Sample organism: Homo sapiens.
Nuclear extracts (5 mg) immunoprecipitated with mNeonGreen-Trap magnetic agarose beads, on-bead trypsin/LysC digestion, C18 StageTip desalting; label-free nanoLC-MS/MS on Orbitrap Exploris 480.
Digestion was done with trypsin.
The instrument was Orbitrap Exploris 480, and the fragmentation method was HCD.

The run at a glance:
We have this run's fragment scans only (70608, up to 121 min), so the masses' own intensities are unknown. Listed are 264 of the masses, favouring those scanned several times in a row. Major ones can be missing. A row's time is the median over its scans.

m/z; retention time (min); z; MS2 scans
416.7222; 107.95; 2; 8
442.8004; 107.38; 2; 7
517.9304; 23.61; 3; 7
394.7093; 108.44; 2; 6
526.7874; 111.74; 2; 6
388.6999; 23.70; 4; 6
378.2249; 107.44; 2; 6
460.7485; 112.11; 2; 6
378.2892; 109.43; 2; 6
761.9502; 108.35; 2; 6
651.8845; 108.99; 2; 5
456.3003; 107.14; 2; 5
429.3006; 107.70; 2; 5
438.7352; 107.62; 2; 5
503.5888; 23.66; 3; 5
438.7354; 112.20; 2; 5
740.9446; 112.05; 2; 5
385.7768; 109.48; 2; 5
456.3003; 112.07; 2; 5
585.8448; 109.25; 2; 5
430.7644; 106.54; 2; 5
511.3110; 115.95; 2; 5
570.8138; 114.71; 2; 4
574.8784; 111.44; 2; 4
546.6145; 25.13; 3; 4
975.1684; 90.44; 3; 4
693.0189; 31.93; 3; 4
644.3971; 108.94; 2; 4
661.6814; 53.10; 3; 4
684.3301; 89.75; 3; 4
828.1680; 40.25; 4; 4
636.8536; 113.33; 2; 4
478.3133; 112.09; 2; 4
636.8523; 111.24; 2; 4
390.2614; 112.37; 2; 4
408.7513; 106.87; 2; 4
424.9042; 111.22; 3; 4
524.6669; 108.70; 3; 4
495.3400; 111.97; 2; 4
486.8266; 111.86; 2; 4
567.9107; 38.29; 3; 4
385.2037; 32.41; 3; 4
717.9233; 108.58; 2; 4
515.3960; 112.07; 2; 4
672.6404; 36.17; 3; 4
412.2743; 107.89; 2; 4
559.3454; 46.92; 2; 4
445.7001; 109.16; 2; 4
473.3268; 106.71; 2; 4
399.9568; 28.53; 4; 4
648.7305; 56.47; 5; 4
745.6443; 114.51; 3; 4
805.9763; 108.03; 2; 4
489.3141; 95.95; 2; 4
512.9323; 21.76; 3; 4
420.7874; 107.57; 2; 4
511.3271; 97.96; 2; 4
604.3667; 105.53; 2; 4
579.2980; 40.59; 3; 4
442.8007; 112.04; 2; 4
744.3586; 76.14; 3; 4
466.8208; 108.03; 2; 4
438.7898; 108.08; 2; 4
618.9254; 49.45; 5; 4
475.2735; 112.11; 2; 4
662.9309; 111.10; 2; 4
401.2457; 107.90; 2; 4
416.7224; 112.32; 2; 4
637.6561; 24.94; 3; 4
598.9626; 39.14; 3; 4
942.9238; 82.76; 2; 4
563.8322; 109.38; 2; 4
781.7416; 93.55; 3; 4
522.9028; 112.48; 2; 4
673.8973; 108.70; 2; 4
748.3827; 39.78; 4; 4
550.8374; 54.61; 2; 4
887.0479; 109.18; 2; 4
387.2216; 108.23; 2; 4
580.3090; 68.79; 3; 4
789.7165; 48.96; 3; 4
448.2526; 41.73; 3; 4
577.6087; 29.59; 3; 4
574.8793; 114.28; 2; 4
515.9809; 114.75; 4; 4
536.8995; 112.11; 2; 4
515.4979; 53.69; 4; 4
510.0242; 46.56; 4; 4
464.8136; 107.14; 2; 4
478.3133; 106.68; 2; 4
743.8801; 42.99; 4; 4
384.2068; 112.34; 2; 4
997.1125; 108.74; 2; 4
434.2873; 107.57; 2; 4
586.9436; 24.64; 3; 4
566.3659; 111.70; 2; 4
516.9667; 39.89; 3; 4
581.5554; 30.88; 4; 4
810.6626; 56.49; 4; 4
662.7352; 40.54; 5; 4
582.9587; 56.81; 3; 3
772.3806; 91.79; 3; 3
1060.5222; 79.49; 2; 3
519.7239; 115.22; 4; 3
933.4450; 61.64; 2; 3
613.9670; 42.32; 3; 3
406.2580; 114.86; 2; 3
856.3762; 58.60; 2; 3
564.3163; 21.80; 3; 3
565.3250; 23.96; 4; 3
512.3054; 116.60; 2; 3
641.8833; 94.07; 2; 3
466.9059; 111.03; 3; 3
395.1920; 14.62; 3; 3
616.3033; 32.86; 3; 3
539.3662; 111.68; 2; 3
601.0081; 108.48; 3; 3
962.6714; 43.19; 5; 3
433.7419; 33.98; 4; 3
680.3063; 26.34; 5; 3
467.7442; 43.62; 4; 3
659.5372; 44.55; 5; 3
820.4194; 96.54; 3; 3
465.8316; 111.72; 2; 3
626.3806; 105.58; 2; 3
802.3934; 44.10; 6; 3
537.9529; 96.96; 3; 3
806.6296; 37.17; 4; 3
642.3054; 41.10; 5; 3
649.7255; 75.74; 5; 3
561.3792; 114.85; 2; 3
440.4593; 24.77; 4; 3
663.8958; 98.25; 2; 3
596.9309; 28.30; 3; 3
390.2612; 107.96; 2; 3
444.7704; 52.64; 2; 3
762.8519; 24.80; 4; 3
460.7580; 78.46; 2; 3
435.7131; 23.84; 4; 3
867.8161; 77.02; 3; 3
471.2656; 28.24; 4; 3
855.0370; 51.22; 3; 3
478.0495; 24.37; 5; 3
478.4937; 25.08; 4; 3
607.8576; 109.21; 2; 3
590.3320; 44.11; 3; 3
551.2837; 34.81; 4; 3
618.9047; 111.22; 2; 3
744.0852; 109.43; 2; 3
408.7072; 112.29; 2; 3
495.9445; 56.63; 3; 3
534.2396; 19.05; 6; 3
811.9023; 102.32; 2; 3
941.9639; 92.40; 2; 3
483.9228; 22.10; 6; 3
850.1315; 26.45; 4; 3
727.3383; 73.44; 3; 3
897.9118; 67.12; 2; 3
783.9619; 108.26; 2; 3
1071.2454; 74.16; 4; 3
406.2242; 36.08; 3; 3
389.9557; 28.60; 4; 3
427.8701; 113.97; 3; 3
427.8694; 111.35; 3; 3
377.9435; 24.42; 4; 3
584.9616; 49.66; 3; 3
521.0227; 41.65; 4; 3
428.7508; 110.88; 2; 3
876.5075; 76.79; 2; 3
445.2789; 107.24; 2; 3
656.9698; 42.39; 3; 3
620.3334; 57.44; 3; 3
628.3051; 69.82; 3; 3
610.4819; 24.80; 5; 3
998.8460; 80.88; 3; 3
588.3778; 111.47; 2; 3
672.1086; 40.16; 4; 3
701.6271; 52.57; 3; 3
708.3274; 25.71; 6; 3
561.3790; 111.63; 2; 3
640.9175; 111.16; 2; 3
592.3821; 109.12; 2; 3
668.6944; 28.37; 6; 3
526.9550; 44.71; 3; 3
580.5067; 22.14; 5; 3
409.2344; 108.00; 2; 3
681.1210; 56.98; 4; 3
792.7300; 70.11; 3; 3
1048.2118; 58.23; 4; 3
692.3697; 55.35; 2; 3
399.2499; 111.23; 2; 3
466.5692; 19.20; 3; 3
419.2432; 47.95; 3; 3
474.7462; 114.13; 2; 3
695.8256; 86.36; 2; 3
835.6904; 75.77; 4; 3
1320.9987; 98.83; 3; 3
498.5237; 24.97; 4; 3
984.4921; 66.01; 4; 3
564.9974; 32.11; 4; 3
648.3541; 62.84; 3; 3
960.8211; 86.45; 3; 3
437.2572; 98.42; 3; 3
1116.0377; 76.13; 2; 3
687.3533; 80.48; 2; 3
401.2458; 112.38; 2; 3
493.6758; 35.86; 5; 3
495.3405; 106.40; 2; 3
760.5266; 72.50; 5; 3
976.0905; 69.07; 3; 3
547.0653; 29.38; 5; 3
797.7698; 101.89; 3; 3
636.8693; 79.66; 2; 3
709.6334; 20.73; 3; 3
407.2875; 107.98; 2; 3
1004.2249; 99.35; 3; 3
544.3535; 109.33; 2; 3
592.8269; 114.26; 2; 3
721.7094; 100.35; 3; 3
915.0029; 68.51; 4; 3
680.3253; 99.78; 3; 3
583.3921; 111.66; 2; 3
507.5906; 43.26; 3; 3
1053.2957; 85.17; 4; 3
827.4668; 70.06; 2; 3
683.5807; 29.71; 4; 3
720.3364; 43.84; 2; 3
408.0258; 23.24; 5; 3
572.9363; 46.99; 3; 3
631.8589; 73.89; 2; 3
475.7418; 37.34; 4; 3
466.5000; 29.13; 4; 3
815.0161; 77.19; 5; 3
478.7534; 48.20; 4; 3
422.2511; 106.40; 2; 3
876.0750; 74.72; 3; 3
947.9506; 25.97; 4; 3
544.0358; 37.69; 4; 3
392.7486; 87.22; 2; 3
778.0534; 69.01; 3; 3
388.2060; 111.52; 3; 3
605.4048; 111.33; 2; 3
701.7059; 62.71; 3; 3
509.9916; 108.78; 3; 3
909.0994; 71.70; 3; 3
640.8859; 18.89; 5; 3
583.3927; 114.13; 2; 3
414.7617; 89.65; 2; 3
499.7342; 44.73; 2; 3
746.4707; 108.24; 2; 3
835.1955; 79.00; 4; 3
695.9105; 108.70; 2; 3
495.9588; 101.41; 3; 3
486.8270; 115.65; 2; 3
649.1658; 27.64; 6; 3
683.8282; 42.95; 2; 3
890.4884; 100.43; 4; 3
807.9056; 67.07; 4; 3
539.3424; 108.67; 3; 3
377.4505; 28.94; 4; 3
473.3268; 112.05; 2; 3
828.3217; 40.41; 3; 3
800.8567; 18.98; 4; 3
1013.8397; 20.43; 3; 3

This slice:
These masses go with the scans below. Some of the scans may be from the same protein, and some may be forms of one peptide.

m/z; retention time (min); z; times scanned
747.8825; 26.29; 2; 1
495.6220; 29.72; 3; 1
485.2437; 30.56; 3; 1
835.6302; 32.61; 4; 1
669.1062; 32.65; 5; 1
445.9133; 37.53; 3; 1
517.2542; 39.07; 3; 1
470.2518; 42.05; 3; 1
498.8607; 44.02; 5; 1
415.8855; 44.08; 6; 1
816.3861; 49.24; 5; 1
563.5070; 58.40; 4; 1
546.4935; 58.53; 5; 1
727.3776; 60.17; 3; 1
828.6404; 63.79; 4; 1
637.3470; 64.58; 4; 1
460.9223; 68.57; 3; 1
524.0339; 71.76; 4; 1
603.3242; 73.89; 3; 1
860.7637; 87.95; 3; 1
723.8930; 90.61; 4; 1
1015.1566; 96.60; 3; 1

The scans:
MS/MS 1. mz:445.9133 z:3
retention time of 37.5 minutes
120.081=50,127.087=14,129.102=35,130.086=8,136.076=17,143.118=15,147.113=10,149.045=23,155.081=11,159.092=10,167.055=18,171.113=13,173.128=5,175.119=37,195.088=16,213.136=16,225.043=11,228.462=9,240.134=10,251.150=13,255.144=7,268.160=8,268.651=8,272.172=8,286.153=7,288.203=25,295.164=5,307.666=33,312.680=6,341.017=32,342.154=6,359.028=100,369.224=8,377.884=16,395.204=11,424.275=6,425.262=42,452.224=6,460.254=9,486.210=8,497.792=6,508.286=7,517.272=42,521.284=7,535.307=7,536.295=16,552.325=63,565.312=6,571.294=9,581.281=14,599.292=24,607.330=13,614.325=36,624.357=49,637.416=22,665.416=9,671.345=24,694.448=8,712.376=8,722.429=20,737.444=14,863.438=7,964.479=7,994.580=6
Best match: FGHGSLLAQHLR
Match confidence: 99%
Source protein: Zinc finger protein 358 (ZNF358, Q9NW07)
Peak identities: 120.081: Imm-F | 175.119: y1 | 213.136: y3(2+) | 268.651: y4-17(2+) | 288.203: y2 | 312.680: y5(2+) | 342.154: b3 | 369.224: y6(2+) | 377.884: y10(3+) | 395.204: int(HGSL) | 425.262: y3 | 486.210: b5 | 497.792: y9(2+) | 535.307: y4-18 | 536.295: y4-17 | 571.294: a6 | 581.281: b6-18 | 599.292: b6 | 607.330: y5-17 | 624.357: y5 | 712.376: b7 | 737.444: y6 | 994.580: y9

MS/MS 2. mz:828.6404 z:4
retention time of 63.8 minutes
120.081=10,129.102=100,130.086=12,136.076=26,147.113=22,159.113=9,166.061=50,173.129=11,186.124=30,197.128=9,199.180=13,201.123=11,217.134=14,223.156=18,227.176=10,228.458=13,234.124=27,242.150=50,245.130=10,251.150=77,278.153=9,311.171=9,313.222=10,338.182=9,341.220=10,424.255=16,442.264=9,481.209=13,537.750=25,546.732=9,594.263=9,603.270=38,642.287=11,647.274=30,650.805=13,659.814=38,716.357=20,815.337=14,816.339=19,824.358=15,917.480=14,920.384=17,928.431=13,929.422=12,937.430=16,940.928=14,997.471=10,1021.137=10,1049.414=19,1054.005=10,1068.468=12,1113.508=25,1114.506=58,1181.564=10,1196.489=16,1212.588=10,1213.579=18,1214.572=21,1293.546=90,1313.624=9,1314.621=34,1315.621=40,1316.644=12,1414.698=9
Best match: IHSVDQGAEHMLILSSDGKPFEYDNYSMK
Match confidence: 99%
Source protein: E3 ISG15--protein ligase HERC5 (HERC5, Q9UII4)
Peak identities: 120.081: Imm-F | 129.102: y1-18 | 130.086: y1-17 | 136.076: Imm-Y | 147.113: y1 | 173.129: int(LS-28) | 186.124: int(GK) | 199.180: int(LI-28) | 201.123: int(LS) | 223.156: a2 | 227.176: int(LI) | 245.130: int(ML) | 251.150: b2 | 278.153: y2 | 338.182: b3 | 537.750: b10(2+) | 594.263: b11-18(2+) | 603.270: b11(2+) | 642.287: y5 | 647.274: y10(2+) | 650.805: b12-18(2+) | 659.814: b12(2+) | 716.357: b13(2+) | 920.384: y7 | 937.430: b9 | 940.928: y16(2+) | 997.471: y17(2+) | 1021.137: y27(3+) | 1049.414: y8 | 1054.005: y18(2+) | 1196.489: y9 | 1293.546: y10 | 1414.698: b13-17

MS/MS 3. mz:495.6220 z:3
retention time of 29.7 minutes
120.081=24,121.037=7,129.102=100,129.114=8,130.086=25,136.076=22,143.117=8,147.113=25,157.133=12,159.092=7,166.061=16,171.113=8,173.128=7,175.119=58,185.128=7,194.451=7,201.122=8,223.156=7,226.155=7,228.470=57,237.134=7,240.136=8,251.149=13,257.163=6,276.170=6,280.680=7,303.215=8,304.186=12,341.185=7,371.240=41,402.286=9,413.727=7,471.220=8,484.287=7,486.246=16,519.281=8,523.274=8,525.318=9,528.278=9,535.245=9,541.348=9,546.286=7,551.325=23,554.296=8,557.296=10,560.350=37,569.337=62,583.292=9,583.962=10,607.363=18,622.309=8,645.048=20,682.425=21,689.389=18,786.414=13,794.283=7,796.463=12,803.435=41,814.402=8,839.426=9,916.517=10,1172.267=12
Best match: RTIPTLNEGTVKR
Match confidence: 99%
Source protein: E3 ISG15--protein ligase HERC5 (HERC5, Q9UII4)
Peak identities: 129.114: a1 | 175.119: y1 | 276.170: b5-18(2+) | 280.680: y5(2+) | 303.215: y2 | 371.240: b3 | 402.286: y3 | 541.348: a5 | 551.325: b5-18 | 560.350: y5 | 569.337: b5 | 682.425: b6 | 689.389: y6 | 786.414: y7-17 | 796.463: b7 | 803.435: y7 | 916.517: y8

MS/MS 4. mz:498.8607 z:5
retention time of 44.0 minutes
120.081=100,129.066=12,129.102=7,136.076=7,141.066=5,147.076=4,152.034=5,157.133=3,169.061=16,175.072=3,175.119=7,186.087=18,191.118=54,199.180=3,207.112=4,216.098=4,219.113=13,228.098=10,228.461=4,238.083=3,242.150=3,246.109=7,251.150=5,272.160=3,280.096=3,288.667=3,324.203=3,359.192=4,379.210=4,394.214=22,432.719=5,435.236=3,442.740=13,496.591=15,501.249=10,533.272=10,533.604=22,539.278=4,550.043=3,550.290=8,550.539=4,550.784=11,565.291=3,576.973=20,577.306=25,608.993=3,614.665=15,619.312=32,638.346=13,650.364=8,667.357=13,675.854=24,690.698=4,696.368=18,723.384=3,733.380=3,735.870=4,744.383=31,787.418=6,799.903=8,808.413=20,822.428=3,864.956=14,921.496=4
Best match: AFGQSSALLQHLHVHSGERPYR
Match confidence: 99%
Source protein: Zinc finger protein 358 (ZNF358, Q9NW07)
Peak identities: 120.081: Imm-F | 136.076: Imm-Y | 147.076: int(SS-28) | 175.072: int(SS) | 175.119: y1 | 186.087: int(GQ) | 191.118: a2 | 216.098: int(QS) | 219.113: b2 | 228.098: int(SSA-18) | 242.150: int(LQ) | 246.109: int(SSA) | 251.150: int(HL) | 272.160: int(SAL) | 359.192: int(SSAL) | 379.210: int(LQH) | 432.719: y7(2+) | 435.236: y3 | 496.591: y12(3+) | 501.249: y8(2+) | 539.278: y13(3+) | 550.784: y9(2+) | 576.973: y14(3+) | 577.306: y14(3+) 13C | 614.665: y15(3+) | 619.312: y10(2+) | 638.346: y16(3+) | 667.357: y17(3+) | 675.854: y11(2+) | 696.368: y18(3+) | 735.870: y12-17(2+) | 744.383: y12(2+) | 799.903: y13-17(2+) | 808.413: y13(2+) | 864.956: y14(2+) | 921.496: y15(2+)

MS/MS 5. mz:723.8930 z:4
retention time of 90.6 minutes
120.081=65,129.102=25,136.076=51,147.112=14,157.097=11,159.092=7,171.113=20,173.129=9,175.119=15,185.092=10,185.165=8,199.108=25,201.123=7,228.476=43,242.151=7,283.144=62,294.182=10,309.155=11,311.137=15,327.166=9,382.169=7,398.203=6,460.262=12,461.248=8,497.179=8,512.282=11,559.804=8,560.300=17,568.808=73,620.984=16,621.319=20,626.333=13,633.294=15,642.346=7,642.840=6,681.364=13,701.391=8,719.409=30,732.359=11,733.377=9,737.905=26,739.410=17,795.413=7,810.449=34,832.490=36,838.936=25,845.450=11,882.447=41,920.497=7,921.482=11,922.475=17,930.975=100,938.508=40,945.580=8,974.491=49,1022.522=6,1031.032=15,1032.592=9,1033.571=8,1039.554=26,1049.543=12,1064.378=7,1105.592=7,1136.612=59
Best match: KVSSLFGILSPSSDLTLSSVLWDRER
Match confidence: 90%
Source protein: Nuclear pore complex protein Nup133 (NUP133, Q8WUM0)
Peak identities: 120.081: Imm-F | 159.092: Imm-W | 175.119: y1 | 460.262: y3 | 620.984: y16(3+) | 621.319: y16(3+) 13C | 681.364: y11(2+) | 701.391: b7-18 | 719.409: b7 | 737.905: y12(2+) | 795.413: y13(2+) | 832.490: b8 | 838.936: y14(2+) | 882.447: y15(2+) | 930.975: y16(2+) | 945.580: b9 | 974.491: y17(2+) | 1022.522: y18-17(2+) | 1031.032: y18(2+)

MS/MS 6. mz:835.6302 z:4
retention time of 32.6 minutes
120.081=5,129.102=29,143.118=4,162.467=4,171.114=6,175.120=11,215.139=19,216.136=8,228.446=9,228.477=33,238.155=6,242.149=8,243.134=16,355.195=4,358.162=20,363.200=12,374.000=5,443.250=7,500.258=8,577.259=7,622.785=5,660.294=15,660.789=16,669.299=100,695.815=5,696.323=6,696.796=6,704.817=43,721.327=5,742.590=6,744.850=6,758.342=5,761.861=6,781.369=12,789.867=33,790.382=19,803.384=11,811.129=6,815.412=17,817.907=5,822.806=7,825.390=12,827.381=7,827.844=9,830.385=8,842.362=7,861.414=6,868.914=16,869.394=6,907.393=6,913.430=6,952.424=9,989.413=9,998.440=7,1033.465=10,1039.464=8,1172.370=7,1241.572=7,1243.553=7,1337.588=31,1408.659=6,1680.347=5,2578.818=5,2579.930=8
Best match: LEDISKEPSDETDGSSAGLAPSNSGNSGHHSTR
Match confidence: 99%
Source protein: SMC5-SMC6 complex localization factor protein 2 (SLF2, Q8IX21)
Peak identities: 143.118: int(GL-28) | 171.114: int(GL) | 175.120: y1 | 215.139: a2 | 242.149: int(AGL) | 243.134: b2 | 355.195: int(KEP) | 358.162: b3 | 363.200: y3 | 500.258: y4 | 577.259: y11(2+) | 660.294: y13-18(2+) | 660.789: y13-17(2+) | 669.299: y13(2+) | 695.815: y14-18(2+) | 704.817: y14(2+) | 721.327: b13-18(2+) | 781.369: y7 | 789.867: y16(2+) | 815.412: b7 | 825.390: y17(2+) | 842.362: y26(3+) | 868.914: y18(2+) | 952.424: y9 | 998.440: y21(2+) | 1039.464: y10 | 1243.553: b11 | 1337.588: y13 | 1408.659: y14

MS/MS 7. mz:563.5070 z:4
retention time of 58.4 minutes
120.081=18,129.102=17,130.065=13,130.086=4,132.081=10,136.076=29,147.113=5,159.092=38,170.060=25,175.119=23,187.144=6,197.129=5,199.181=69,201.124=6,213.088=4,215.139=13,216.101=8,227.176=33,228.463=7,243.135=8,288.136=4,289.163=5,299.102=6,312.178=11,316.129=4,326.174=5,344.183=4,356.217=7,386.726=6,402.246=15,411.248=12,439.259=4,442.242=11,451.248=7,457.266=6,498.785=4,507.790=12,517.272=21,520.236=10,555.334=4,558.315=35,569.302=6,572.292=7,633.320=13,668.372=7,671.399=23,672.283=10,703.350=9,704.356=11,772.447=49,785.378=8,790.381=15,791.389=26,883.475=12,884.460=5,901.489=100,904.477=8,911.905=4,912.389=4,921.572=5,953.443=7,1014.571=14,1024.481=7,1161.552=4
Best match: WELDDSSEKHAYSWDINR
Match confidence: 99%
Source protein: Nuclear pore complex protein Nup133 (NUP133, Q8WUM0)
Peak identities: 136.076: Imm-Y | 159.092: Imm-W | 175.119: y1 | 288.136: a2 | 289.163: y2 | 316.129: b2 | 402.246: y3 | 517.272: y4 | 703.350: y5 | 790.381: y6 | 911.905: y15(2+) | 953.443: y7 | 1024.481: y8 | 1161.552: y9
Likely interfering peptide: LLETLFVHR, 2+, precursor 564.33. Ions: 227.176: b2 | 312.178: y2 | 356.217: b3 | 411.248: y3 | 457.266: b4 | 558.315: y4 | 671.399: y5 | 772.447: y6 | 901.489: y7 | 1014.571: y8

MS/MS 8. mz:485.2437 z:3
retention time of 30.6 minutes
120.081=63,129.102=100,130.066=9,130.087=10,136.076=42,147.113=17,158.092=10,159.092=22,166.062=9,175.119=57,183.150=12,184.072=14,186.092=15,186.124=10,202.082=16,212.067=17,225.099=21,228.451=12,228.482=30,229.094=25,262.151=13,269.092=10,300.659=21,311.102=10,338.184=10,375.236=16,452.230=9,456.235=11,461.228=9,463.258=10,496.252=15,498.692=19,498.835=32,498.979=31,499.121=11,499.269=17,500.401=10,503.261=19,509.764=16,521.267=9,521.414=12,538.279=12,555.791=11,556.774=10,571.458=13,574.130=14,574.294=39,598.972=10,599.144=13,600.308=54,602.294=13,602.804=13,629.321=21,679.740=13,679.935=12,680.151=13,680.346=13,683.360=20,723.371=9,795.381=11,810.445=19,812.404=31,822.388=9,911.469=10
Best match: NNLSNVENGHLSR
Match confidence: 99%
Source protein: SMC5-SMC6 complex localization factor protein 2 (SLF2, Q8IX21)
Peak identities: 158.092: y1-17 | 175.119: y1 | 212.067: b2-17 | 229.094: b2 | 262.151: y2 | 375.236: y3 | 456.235: y8(2+) | 556.774: y10(2+) | 683.360: y6 | 795.381: y7-17 | 812.404: y7 | 911.469: y8

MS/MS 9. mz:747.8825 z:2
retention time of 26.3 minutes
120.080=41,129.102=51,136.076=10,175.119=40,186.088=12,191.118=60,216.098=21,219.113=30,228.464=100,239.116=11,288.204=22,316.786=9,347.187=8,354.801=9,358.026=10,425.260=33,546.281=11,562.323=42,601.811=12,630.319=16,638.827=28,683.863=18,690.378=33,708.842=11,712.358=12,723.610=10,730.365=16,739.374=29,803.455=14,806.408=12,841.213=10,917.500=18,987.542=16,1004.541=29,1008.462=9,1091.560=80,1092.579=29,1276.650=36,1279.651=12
Best match: AFGQSSNLQHHLR
Match confidence: 99%
Source protein: Zinc finger protein 358 (ZNF358, Q9NW07)
Peak identities: 120.080: Imm-F | 175.119: y1 | 186.088: int(GQ) | 191.118: a2 | 216.098: int(QS) | 219.113: b2 | 288.204: y2 | 425.260: y3 | 546.281: y9(2+) | 562.323: y4 | 601.811: y10-17(2+) | 630.319: y11-17(2+) | 638.827: y11(2+) | 690.378: y5 | 712.358: y12(2+) | 739.374: precursor-17(2+) | 803.455: y6 | 917.500: y7 | 1004.541: y8 | 1091.560: y9 | 1276.650: y11

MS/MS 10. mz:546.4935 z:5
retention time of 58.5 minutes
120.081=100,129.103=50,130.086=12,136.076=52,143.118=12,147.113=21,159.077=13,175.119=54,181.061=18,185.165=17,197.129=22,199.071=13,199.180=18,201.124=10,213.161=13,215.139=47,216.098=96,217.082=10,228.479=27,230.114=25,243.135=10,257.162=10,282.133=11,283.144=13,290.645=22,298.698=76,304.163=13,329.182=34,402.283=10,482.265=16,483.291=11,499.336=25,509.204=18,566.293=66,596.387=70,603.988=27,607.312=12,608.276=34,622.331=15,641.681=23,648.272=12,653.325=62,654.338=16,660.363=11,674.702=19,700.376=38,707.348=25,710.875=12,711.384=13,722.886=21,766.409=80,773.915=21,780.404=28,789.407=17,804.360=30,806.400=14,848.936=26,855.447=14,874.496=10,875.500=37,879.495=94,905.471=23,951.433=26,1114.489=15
Best match: AGHDQVVVLLHDVRDVSVEEEKVR
Match confidence: 99%
Source protein: Cytochrome b-245 chaperone 1 (CYBC1, Q9BQA9)
Peak identities: 175.119: y1 | 257.162: y2-17 | 402.283: y3 | 482.265: y12(3+) | 509.204: b5 | 566.293: y14(3+) | 603.988: y15(3+) | 608.276: b6 | 641.681: y16(3+) | 660.363: y5 | 674.702: y17(3+) | 707.348: b7 | 722.886: y12(2+) | 780.404: y13(2+) | 789.407: y6 | 806.400: b8 | 848.936: y14(2+) | 905.471: y15(2+)

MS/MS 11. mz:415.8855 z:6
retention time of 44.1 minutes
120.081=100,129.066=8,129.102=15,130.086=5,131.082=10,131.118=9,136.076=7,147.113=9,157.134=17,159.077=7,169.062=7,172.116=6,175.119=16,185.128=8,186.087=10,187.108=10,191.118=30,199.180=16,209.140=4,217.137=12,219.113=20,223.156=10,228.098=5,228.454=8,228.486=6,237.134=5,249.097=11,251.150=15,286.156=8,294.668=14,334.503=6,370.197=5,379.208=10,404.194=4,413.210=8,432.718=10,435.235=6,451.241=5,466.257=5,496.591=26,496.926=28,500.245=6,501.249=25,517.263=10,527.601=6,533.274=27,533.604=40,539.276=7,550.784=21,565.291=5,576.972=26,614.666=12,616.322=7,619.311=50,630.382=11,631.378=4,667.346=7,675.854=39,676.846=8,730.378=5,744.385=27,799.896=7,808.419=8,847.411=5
Same neutral mass as scan 4, in a different charge state and at about the same time. The peaks in common include scan 4's y10(2+), y11(2+), y12(2+), y12(3+), y13(2+), y13(3+), y14(3+) and y15(3+).
Best match: AFGQSSALLQHLHVHSGERPYR
Match confidence: 99%
Source protein: Zinc finger protein 358 (ZNF358, Q9NW07)
Peak identities: 120.081: Imm-F | 131.082: int(SA-28) | 136.076: Imm-Y | 157.134: int(AL-28) | 159.077: int(SA) | 175.119: y1 | 185.128: int(AL) | 186.087: int(GQ) | 191.118: a2 | 209.140: int(HV-28) | 219.113: b2 | 223.156: int(HL-28) | 237.134: int(HV) | 251.150: int(HL) | 334.503: y8(3+) | 379.208: int(LQH) | 404.194: b4 | 413.210: y10(3+) | 432.718: y7(2+) | 435.235: y3 | 496.591: y12(3+) | 496.926: y12(3+) 13C | 501.249: y8(2+) | 539.276: y13(3+) | 550.784: y9(2+) | 576.972: y14(3+) | 614.666: y15(3+) | 619.311: y10(2+) | 675.854: y11(2+) | 744.385: y12(2+) | 799.896: y13-17(2+) | 808.419: y13(2+) | 847.411: y7-17

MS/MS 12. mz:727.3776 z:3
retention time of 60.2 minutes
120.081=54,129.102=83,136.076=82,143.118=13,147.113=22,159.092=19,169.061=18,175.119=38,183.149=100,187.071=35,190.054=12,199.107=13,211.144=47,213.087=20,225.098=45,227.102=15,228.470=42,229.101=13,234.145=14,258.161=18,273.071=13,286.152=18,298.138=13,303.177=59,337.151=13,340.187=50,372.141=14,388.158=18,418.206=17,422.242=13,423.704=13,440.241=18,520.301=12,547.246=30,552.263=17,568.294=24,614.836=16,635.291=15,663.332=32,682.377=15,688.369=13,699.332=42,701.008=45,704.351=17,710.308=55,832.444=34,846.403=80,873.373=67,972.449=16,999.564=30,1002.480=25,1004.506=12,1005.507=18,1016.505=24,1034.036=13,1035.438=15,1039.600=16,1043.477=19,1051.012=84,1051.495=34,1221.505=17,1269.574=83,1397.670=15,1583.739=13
Best match: IGDVVRINSDDSNLYLTASK
Match confidence: 90%
Source protein: Ras-related protein Rab-34 (RAB34, Q9BZG1)
Peak identities: 129.102: y1-18 | 136.076: Imm-Y | 143.118: a2 | 147.113: y1 | 234.145: y2 | 682.377: y6 | 1005.507: y18(2+)

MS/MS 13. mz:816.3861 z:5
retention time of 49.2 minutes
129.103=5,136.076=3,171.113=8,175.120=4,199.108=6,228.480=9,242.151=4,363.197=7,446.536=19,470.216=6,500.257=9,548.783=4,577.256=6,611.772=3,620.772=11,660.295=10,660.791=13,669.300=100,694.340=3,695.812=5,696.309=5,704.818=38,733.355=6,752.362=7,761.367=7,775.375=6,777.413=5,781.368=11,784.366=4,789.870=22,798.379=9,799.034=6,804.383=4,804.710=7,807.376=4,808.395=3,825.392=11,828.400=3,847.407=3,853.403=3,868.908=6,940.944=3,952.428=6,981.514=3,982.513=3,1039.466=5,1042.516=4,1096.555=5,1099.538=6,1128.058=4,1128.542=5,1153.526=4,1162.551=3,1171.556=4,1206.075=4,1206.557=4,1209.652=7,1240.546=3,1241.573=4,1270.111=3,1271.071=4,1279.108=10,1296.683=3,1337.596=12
Relative to scan 6, the neutral mass is about 738.40 Da heavier. The peaks in common include that scan's y10, y11(2+), y13, y13(2+), y14(2+), y16(2+), y17(2+) and y18(2+). Shifted by that mass: that scan's b3 to 1096.555 (b10 here).
Best match: TPGDVLRLEDISKEPSDETDGSSAGLAPSNSGNSGHHSTR
Match confidence: 99%
Source protein: SMC5-SMC6 complex localization factor protein 2 (SLF2, Q8IX21)
Peak identities: 171.113: a2 | 175.120: y1 | 199.108: b2 | 242.151: int(AGL) | 363.197: y3 | 446.536: y13(3+) | 500.257: y4 | 548.783: b10(2+) | 577.256: y11(2+) | 611.772: y12-18(2+) | 620.772: y12(2+) | 660.295: y13-18(2+) | 660.791: y13-17(2+) | 669.300: y13(2+) | 694.340: y6 | 695.812: y14-18(2+) | 696.309: y14-17(2+) | 704.818: y14(2+) | 733.355: b20(3+) | 752.362: b21(3+) | 761.367: y15(2+) | 777.413: b14(2+) | 781.368: y7 | 789.870: y16(2+) | 825.392: y17(2+) | 868.908: y18(2+) | 940.944: y20(2+) | 952.428: y9 | 1039.466: y10 | 1096.555: b10 | 1099.538: b20(2+) | 1128.058: b21(2+) | 1153.526: y11 | 1162.551: b22-18(2+) | 1171.556: b22(2+) | 1206.075: b23-18(2+) | 1206.557: b23-17(2+) | 1209.652: b11 | 1240.546: y12 | 1241.573: b24-18(2+) | 1270.111: b25-18(2+) | 1279.108: b25(2+) | 1296.683: b12 | 1337.596: y13

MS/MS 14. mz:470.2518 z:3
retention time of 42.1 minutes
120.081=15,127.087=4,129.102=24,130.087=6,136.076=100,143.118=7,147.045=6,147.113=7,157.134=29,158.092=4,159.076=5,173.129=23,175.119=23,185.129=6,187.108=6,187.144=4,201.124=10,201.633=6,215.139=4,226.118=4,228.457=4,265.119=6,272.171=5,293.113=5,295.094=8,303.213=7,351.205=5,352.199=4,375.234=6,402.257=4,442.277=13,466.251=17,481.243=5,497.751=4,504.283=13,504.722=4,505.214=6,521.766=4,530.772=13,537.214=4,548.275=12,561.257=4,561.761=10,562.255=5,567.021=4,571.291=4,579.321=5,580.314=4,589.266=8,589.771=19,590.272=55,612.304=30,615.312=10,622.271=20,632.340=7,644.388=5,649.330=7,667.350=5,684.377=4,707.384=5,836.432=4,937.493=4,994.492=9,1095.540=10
Best match: LSITGTEQFERK
Match confidence: 99%
Source protein: SMC5-SMC6 complex localization factor protein 2 (SLF2, Q8IX21)
Peak identities: 120.081: Imm-F | 129.102: y1-18 | 130.087: y1-17 | 147.113: y1 | 173.129: a2 | 201.124: b2 | 303.213: y2 | 497.751: y8(2+) | 548.275: y9(2+) | 579.321: y4 | 707.384: y5 | 836.432: y6 | 994.492: y8 | 1095.540: y9

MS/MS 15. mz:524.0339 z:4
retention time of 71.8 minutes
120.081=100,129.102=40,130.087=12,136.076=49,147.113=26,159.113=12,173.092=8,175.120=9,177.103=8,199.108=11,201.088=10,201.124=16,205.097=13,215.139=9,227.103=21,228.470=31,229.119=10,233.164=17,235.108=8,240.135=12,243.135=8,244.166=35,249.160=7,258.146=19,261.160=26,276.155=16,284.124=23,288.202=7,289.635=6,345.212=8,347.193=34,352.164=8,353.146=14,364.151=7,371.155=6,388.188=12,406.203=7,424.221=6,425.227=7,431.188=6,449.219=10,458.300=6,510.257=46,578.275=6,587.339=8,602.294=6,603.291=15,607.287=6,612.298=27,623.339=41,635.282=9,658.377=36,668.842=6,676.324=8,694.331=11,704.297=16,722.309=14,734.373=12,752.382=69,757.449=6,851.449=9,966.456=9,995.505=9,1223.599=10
Best match: EKGLEHVTVDDLVAEITPK
Match confidence: 99%
Source protein: Transcription and mRNA export factor ENY2 (ENY2, Q9NPA8)
Peak identities: 129.102: y1-18 | 130.087: y1-17 | 147.113: y1 | 240.135: b2-18 | 244.166: y2 | 258.146: b2 | 345.212: y3 | 458.300: y4 | 587.339: y5 | 603.291: b11-18(2+) | 612.298: b11(2+) | 658.377: y6 | 668.842: b12(2+) | 757.449: y7 | 1223.599: b11
Likely interfering peptide: FGFPEGSVELYAEK, 3+, precursor 524.92. Ions: 205.097: b2 | 276.155: y2 | 347.193: y3 | 352.164: b3 | 449.219: b4 | 510.257: y4 | 623.339: y5 | 635.282: b6 | 752.382: y6 | 851.449: y7 | 995.505: y9

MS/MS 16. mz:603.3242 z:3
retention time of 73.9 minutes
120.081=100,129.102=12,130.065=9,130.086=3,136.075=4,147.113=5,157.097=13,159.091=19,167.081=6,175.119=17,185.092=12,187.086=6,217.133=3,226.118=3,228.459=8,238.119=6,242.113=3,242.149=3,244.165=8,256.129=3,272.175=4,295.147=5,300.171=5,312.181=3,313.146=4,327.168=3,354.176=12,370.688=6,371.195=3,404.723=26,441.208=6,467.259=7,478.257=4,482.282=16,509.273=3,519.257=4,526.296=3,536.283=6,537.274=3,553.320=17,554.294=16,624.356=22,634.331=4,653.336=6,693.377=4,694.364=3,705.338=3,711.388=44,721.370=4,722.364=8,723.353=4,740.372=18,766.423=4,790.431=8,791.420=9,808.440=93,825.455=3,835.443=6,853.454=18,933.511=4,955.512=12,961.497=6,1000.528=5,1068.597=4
Best match: SPGAQLWLFPSAAGLHR
Match confidence: 90%
Alternatives: PSGAQLWLFPSAAGLHR [5%]
The order of two neighbouring residues is in doubt.
Source protein: E3 ISG15--protein ligase HERC5 (HERC5, Q9UII4)
Peak identities, taking the likeliest candidate: 120.081: Imm-F | 157.097: a2 | 159.091: Imm-W | 167.081: b2-18 | 175.119: y1 | 185.092: b2 | 226.118: int(PGA) | 238.119: int(PSA-18) | 242.113: b3 | 242.149: int(QL) | 256.129: int(PSA) | 272.175: int(LW-28) | 295.147: y2-17 | 300.171: int(LW) | 312.181: y2 | 313.146: b4 | 327.168: int(PSAA) | 354.176: int(PGAQ) | 404.723: y8(2+) | 441.208: b5 | 467.259: int(PGAQL) | 478.257: y9(2+) | 482.282: y4 | 526.296: a6 | 536.283: b6-18 | 553.320: y5 | 554.294: b6 | 624.356: y6 | 653.336: int(PGAQLW) | 693.377: y7-18 | 694.364: y7-17 | 711.388: y7 | 722.364: b7-18 | 740.372: b7 | 790.431: y8-18 | 791.420: y8-17 | 808.440: y8 | 825.455: a8 | 835.443: b8-18 | 853.454: b8 | 955.512: y9 | 1000.528: b9 | 1068.597: y10

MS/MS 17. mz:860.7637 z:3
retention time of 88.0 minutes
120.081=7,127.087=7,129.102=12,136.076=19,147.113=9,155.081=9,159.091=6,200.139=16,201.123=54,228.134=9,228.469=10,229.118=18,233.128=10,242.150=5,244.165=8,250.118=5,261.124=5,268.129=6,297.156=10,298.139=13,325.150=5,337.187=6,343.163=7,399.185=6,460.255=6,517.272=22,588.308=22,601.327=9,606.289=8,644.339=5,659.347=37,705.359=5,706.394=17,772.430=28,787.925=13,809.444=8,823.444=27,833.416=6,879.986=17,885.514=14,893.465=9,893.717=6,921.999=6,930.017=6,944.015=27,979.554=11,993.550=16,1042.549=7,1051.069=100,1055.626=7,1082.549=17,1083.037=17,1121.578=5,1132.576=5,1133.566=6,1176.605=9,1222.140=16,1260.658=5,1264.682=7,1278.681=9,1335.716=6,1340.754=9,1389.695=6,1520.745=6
Best match: DLSTPAQYALMEKDALQVAQEMK
Match confidence: 99%
Source protein: Ras-related protein Rab-34 (RAB34, Q9BZG1)
Peak identities: 129.102: y1-18 | 136.076: Imm-Y | 147.113: y1 | 201.123: a2 | 229.118: b2 | 261.124: y2-17 | 268.129: y4(2+) | 297.156: int(PAQ) | 298.139: b3-18 | 399.185: b4-18 | 606.289: y5 | 644.339: int(PAQYAL) | 705.359: y6 | 833.416: y7 | 1082.549: y19(2+) | 1132.576: y10 | 1260.658: y11 | 1389.695: y12 | 1520.745: y13

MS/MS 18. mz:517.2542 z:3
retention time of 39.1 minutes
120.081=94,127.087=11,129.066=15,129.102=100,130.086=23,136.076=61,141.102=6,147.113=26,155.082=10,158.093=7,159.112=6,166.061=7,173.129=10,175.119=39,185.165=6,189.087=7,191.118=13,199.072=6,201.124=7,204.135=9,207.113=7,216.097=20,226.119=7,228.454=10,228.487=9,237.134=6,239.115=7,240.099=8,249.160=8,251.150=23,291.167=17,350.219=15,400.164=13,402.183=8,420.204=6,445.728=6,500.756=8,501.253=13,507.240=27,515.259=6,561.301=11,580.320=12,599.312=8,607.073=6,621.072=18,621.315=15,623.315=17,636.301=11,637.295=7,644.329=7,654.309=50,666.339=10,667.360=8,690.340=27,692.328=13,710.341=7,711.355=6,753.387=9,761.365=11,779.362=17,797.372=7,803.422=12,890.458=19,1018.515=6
Best match: LHVSGESSVFSESGK
Match confidence: 99%
Source protein: Zinc finger protein 552 (ZNF552, Q9H707) (or a close relative)
Peak identities: 120.081: Imm-F | 129.102: y1-18 | 130.086: y1-17 | 147.113: y1 | 204.135: y2 | 251.150: b2 | 291.167: y3 | 350.219: b3 | 420.204: y4 | 507.240: y5 | 623.315: b6 | 636.301: y6-18 | 654.309: y6 | 692.328: b7-18 | 710.341: b7 | 753.387: y7 | 779.362: b8-18 | 797.372: b8
Likely interfering peptide: QQYLQSIEEREK, 3+, precursor 517.60. Ions: 561.301: y4 | 690.340: y5 | 803.422: y6 | 890.458: y7 | 1018.515: y8

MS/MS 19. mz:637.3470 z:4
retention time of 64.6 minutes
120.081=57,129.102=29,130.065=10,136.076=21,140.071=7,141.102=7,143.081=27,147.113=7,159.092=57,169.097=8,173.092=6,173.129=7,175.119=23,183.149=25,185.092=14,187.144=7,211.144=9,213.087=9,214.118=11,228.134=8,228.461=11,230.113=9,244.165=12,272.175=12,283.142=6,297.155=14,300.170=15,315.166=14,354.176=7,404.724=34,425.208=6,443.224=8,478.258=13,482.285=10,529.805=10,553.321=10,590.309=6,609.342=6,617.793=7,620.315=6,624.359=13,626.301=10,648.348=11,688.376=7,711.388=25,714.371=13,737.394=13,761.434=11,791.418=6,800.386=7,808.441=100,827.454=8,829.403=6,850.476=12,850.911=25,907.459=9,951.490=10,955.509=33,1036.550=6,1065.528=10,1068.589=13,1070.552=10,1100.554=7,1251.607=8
Relative to scan 16, this peptide measures about 738.41 Da heavier. The peaks in common include that scan's y5, y6, y7, y8, y8(2+), y9, y9(2+) and y10.
Best match: AAATQPAKSPGAQLWLFPSAAGLHR
Match confidence: 99%
Source protein: E3 ISG15--protein ligase HERC5 (HERC5, Q9UII4)
Peak identities: 120.081: Imm-F | 141.102: int(PA-28) | 143.081: b2 | 159.092: Imm-W | 169.097: int(PA) | 173.092: int(AT) | 175.119: y1 | 185.092: int(SP) | 214.118: b3 | 230.113: int(TQ) | 272.175: int(LW-28) | 297.155: b4-18 | 300.170: int(LW) | 315.166: b4 | 354.176: int(PGAQ) | 404.724: y8(2+) | 443.224: b5 | 478.258: y9(2+) | 482.285: y4 | 553.321: y5 | 590.309: b13(2+) | 624.359: y6 | 711.388: y7 | 791.418: b24(3+) | 808.441: y8 | 955.509: y9 | 1068.589: y10

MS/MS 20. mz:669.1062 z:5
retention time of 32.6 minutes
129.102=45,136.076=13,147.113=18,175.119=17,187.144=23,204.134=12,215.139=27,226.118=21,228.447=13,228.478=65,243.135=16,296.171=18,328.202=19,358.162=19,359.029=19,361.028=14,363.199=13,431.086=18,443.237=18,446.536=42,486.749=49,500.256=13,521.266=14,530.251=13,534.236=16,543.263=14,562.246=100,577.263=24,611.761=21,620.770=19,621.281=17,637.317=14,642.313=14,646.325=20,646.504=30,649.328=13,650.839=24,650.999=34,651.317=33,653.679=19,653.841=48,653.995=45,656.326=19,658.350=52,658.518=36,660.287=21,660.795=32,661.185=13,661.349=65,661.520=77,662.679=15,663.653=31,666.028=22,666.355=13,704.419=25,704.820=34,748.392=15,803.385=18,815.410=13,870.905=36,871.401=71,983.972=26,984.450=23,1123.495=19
Best match: LEDISKEPSDETDGSSAGLAPSNSGNSGHHSTR via the M+2 peak
Match confidence: 90%
Source protein: SMC5-SMC6 complex localization factor protein 2 (SLF2, Q8IX21)
Peak identities: 175.119: y1 | 215.139: a2 | 243.135: b2 | 358.162: b3 | 363.199: y3 | 446.536: y13(3+) | 500.256: y4 | 577.263: y11(2+) | 611.761: y12-18(2+) | 620.770: y12(2+) | 637.317: y5 | 660.287: y13-18(2+) | 660.795: y13-17(2+) | 704.820: y14(2+) | 815.410: b7

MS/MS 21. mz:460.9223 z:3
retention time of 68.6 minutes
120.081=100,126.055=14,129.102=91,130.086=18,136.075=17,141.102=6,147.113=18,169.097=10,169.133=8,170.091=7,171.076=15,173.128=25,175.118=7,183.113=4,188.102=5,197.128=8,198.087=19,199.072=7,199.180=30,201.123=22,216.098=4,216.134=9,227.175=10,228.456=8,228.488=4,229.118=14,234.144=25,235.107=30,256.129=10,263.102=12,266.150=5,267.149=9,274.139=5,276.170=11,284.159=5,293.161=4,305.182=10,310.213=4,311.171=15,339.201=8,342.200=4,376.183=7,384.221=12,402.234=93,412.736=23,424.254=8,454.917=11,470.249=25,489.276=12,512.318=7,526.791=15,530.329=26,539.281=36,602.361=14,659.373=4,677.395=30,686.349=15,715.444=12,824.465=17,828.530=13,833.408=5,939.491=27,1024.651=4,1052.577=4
Best match: QSIIDFFKPASK
Match confidence: 99%
Source protein: SMC5-SMC6 complex localization factor protein 2 (SLF2, Q8IX21)
Peak identities: 120.081: Imm-F | 129.102: y1-18 | 130.086: y1-17 | 141.102: int(PA-28) | 147.113: y1 | 169.097: int(PA) | 173.128: int(SI-28) | 183.113: int(SI-18) | 188.102: a2 | 198.087: b2-18 | 199.072: b2-17 | 199.180: int(II-28) | 201.123: int(SI) | 216.098: b2 | 216.134: y2-18 | 227.175: int(II) | 229.118: int(ID) | 234.144: y2 | 235.107: int(DF-28) | 256.129: int(PAS) | 263.102: int(DF) | 276.170: int(FK) | 305.182: y3 | 311.171: b3-18 | 339.201: y6(2+) | 342.200: int(IID) | 376.183: int(IDF) | 384.221: y4-18 | 402.234: y4 | 412.736: y7(2+) | 424.254: b4-18 | 454.917: precursor-18(3+) | 470.249: y8(2+) | 512.318: y5-18 | 526.791: y9(2+) | 530.329: y5 | 539.281: b5-18 | 677.395: y6 | 686.349: b6-18 | 824.465: y7 | 939.491: y8 | 1052.577: y9

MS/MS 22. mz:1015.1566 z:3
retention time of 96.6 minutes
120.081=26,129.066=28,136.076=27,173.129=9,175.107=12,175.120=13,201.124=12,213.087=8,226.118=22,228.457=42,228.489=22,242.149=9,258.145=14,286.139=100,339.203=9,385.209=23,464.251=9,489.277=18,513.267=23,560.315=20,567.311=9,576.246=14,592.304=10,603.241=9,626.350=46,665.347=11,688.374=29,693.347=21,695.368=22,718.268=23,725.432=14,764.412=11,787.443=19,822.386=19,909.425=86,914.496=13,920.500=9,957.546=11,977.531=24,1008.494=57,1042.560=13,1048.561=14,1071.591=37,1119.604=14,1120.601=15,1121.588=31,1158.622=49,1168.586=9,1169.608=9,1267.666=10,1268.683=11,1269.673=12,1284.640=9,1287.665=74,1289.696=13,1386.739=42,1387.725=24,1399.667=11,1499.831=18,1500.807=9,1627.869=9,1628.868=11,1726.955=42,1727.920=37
Best match: SLFPLENLQPDFNEDYLVSETQTTSR
Match confidence: 99%
Source protein: SMC5-SMC6 complex localization factor protein 2 (SLF2, Q8IX21)
Peak identities: 120.081: Imm-F | 136.076: Imm-Y | 173.129: a2 | 175.120: y1 | 201.124: b2 | 339.203: int(LQP) | 464.251: y4 | 567.311: int(PLENL) | 592.304: y5 | 603.241: int(PDFNE) | 693.347: y6 | 695.368: int(PLENLQ) | 718.268: int(PDFNED) | 822.386: y7 | 909.425: y8 | 914.496: b8 | 1008.494: y9 | 1042.560: b9 | 1121.588: y10 | 1284.640: y11 | 1399.667: y12

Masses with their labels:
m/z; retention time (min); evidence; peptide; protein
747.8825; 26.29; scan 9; AFGQSSNLQHHLR; ZNF358
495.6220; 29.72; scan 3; RTIPTLNEGTVKR; HERC5
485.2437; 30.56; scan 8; NNLSNVENGHLSR; SLF2
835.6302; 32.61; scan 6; LEDISKEPSDETDGSSAGLAPSNSGNSGHHSTR; SLF2
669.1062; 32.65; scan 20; LEDISKEPSDETDGSSAGLAPSNSGNSGHHSTR via the M+2 peak; SLF2
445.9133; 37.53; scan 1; FGHGSLLAQHLR; ZNF358
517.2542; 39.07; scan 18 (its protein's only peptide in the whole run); LHVSGESSVFSESGK; ZNF552 (or a close relative) (rests on one peptide)
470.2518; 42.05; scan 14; LSITGTEQFERK; SLF2
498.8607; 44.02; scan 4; AFGQSSALLQHLHVHSGERPYR; ZNF358
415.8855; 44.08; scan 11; AFGQSSALLQHLHVHSGERPYR; ZNF358
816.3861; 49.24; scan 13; TPGDVLRLEDISKEPSDETDGSSAGLAPSNSGNSGHHSTR; SLF2
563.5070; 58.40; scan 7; WELDDSSEKHAYSWDINR; NUP133
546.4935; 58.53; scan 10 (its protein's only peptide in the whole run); AGHDQVVVLLHDVRDVSVEEEKVR; CYBC1 (rests on one peptide)
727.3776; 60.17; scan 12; IGDVVRINSDDSNLYLTASK; RAB34
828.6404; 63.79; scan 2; IHSVDQGAEHMLILSSDGKPFEYDNYSMK; HERC5
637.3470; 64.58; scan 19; AAATQPAKSPGAQLWLFPSAAGLHR; HERC5
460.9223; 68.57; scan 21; QSIIDFFKPASK; SLF2
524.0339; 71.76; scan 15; EKGLEHVTVDDLVAEITPK; ENY2
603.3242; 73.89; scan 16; SPGAQLWLFPSAAGLHR; HERC5
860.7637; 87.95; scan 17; DLSTPAQYALMEKDALQVAQEMK; RAB34
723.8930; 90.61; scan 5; KVSSLFGILSPSSDLTLSSVLWDRER; NUP133
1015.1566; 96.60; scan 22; SLFPLENLQPDFNEDYLVSETQTTSR; SLF2

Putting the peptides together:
- Scans 1, 4, 9 and 11: 3 peptides of Zinc finger protein 358 (ZNF358, Q9NW07). These scans cover residues 244-255, 327-339 and 355-376 of its 568 residues.
- Scans 2, 3, 16 and 19: 4 peptides of E3 ISG15--protein ligase HERC5 (HERC5, Q9UII4). These scans cover residues 20-44, 99-127 and 386-398 of its 1024 residues.
- Scans 5 and 7: 2 peptides of Nuclear pore complex protein Nup133 (NUP133, Q8WUM0). These scans cover residues 258-283 and 297-314 of its 1156 residues.
- Scans 6, 8, 13, 14, 20, 21 and 22: 6 peptides of SMC5-SMC6 complex localization factor protein 2 (SLF2, Q8IX21). These scans cover residues 49-60, 81-92, 300-312, 382-421 and 868-893 of its 1173 residues.
- Scans 12 and 17: 2 peptides of Ras-related protein Rab-34 (RAB34, Q9BZG1). These scans cover residues 169-191 and 233-252 of its 259 residues.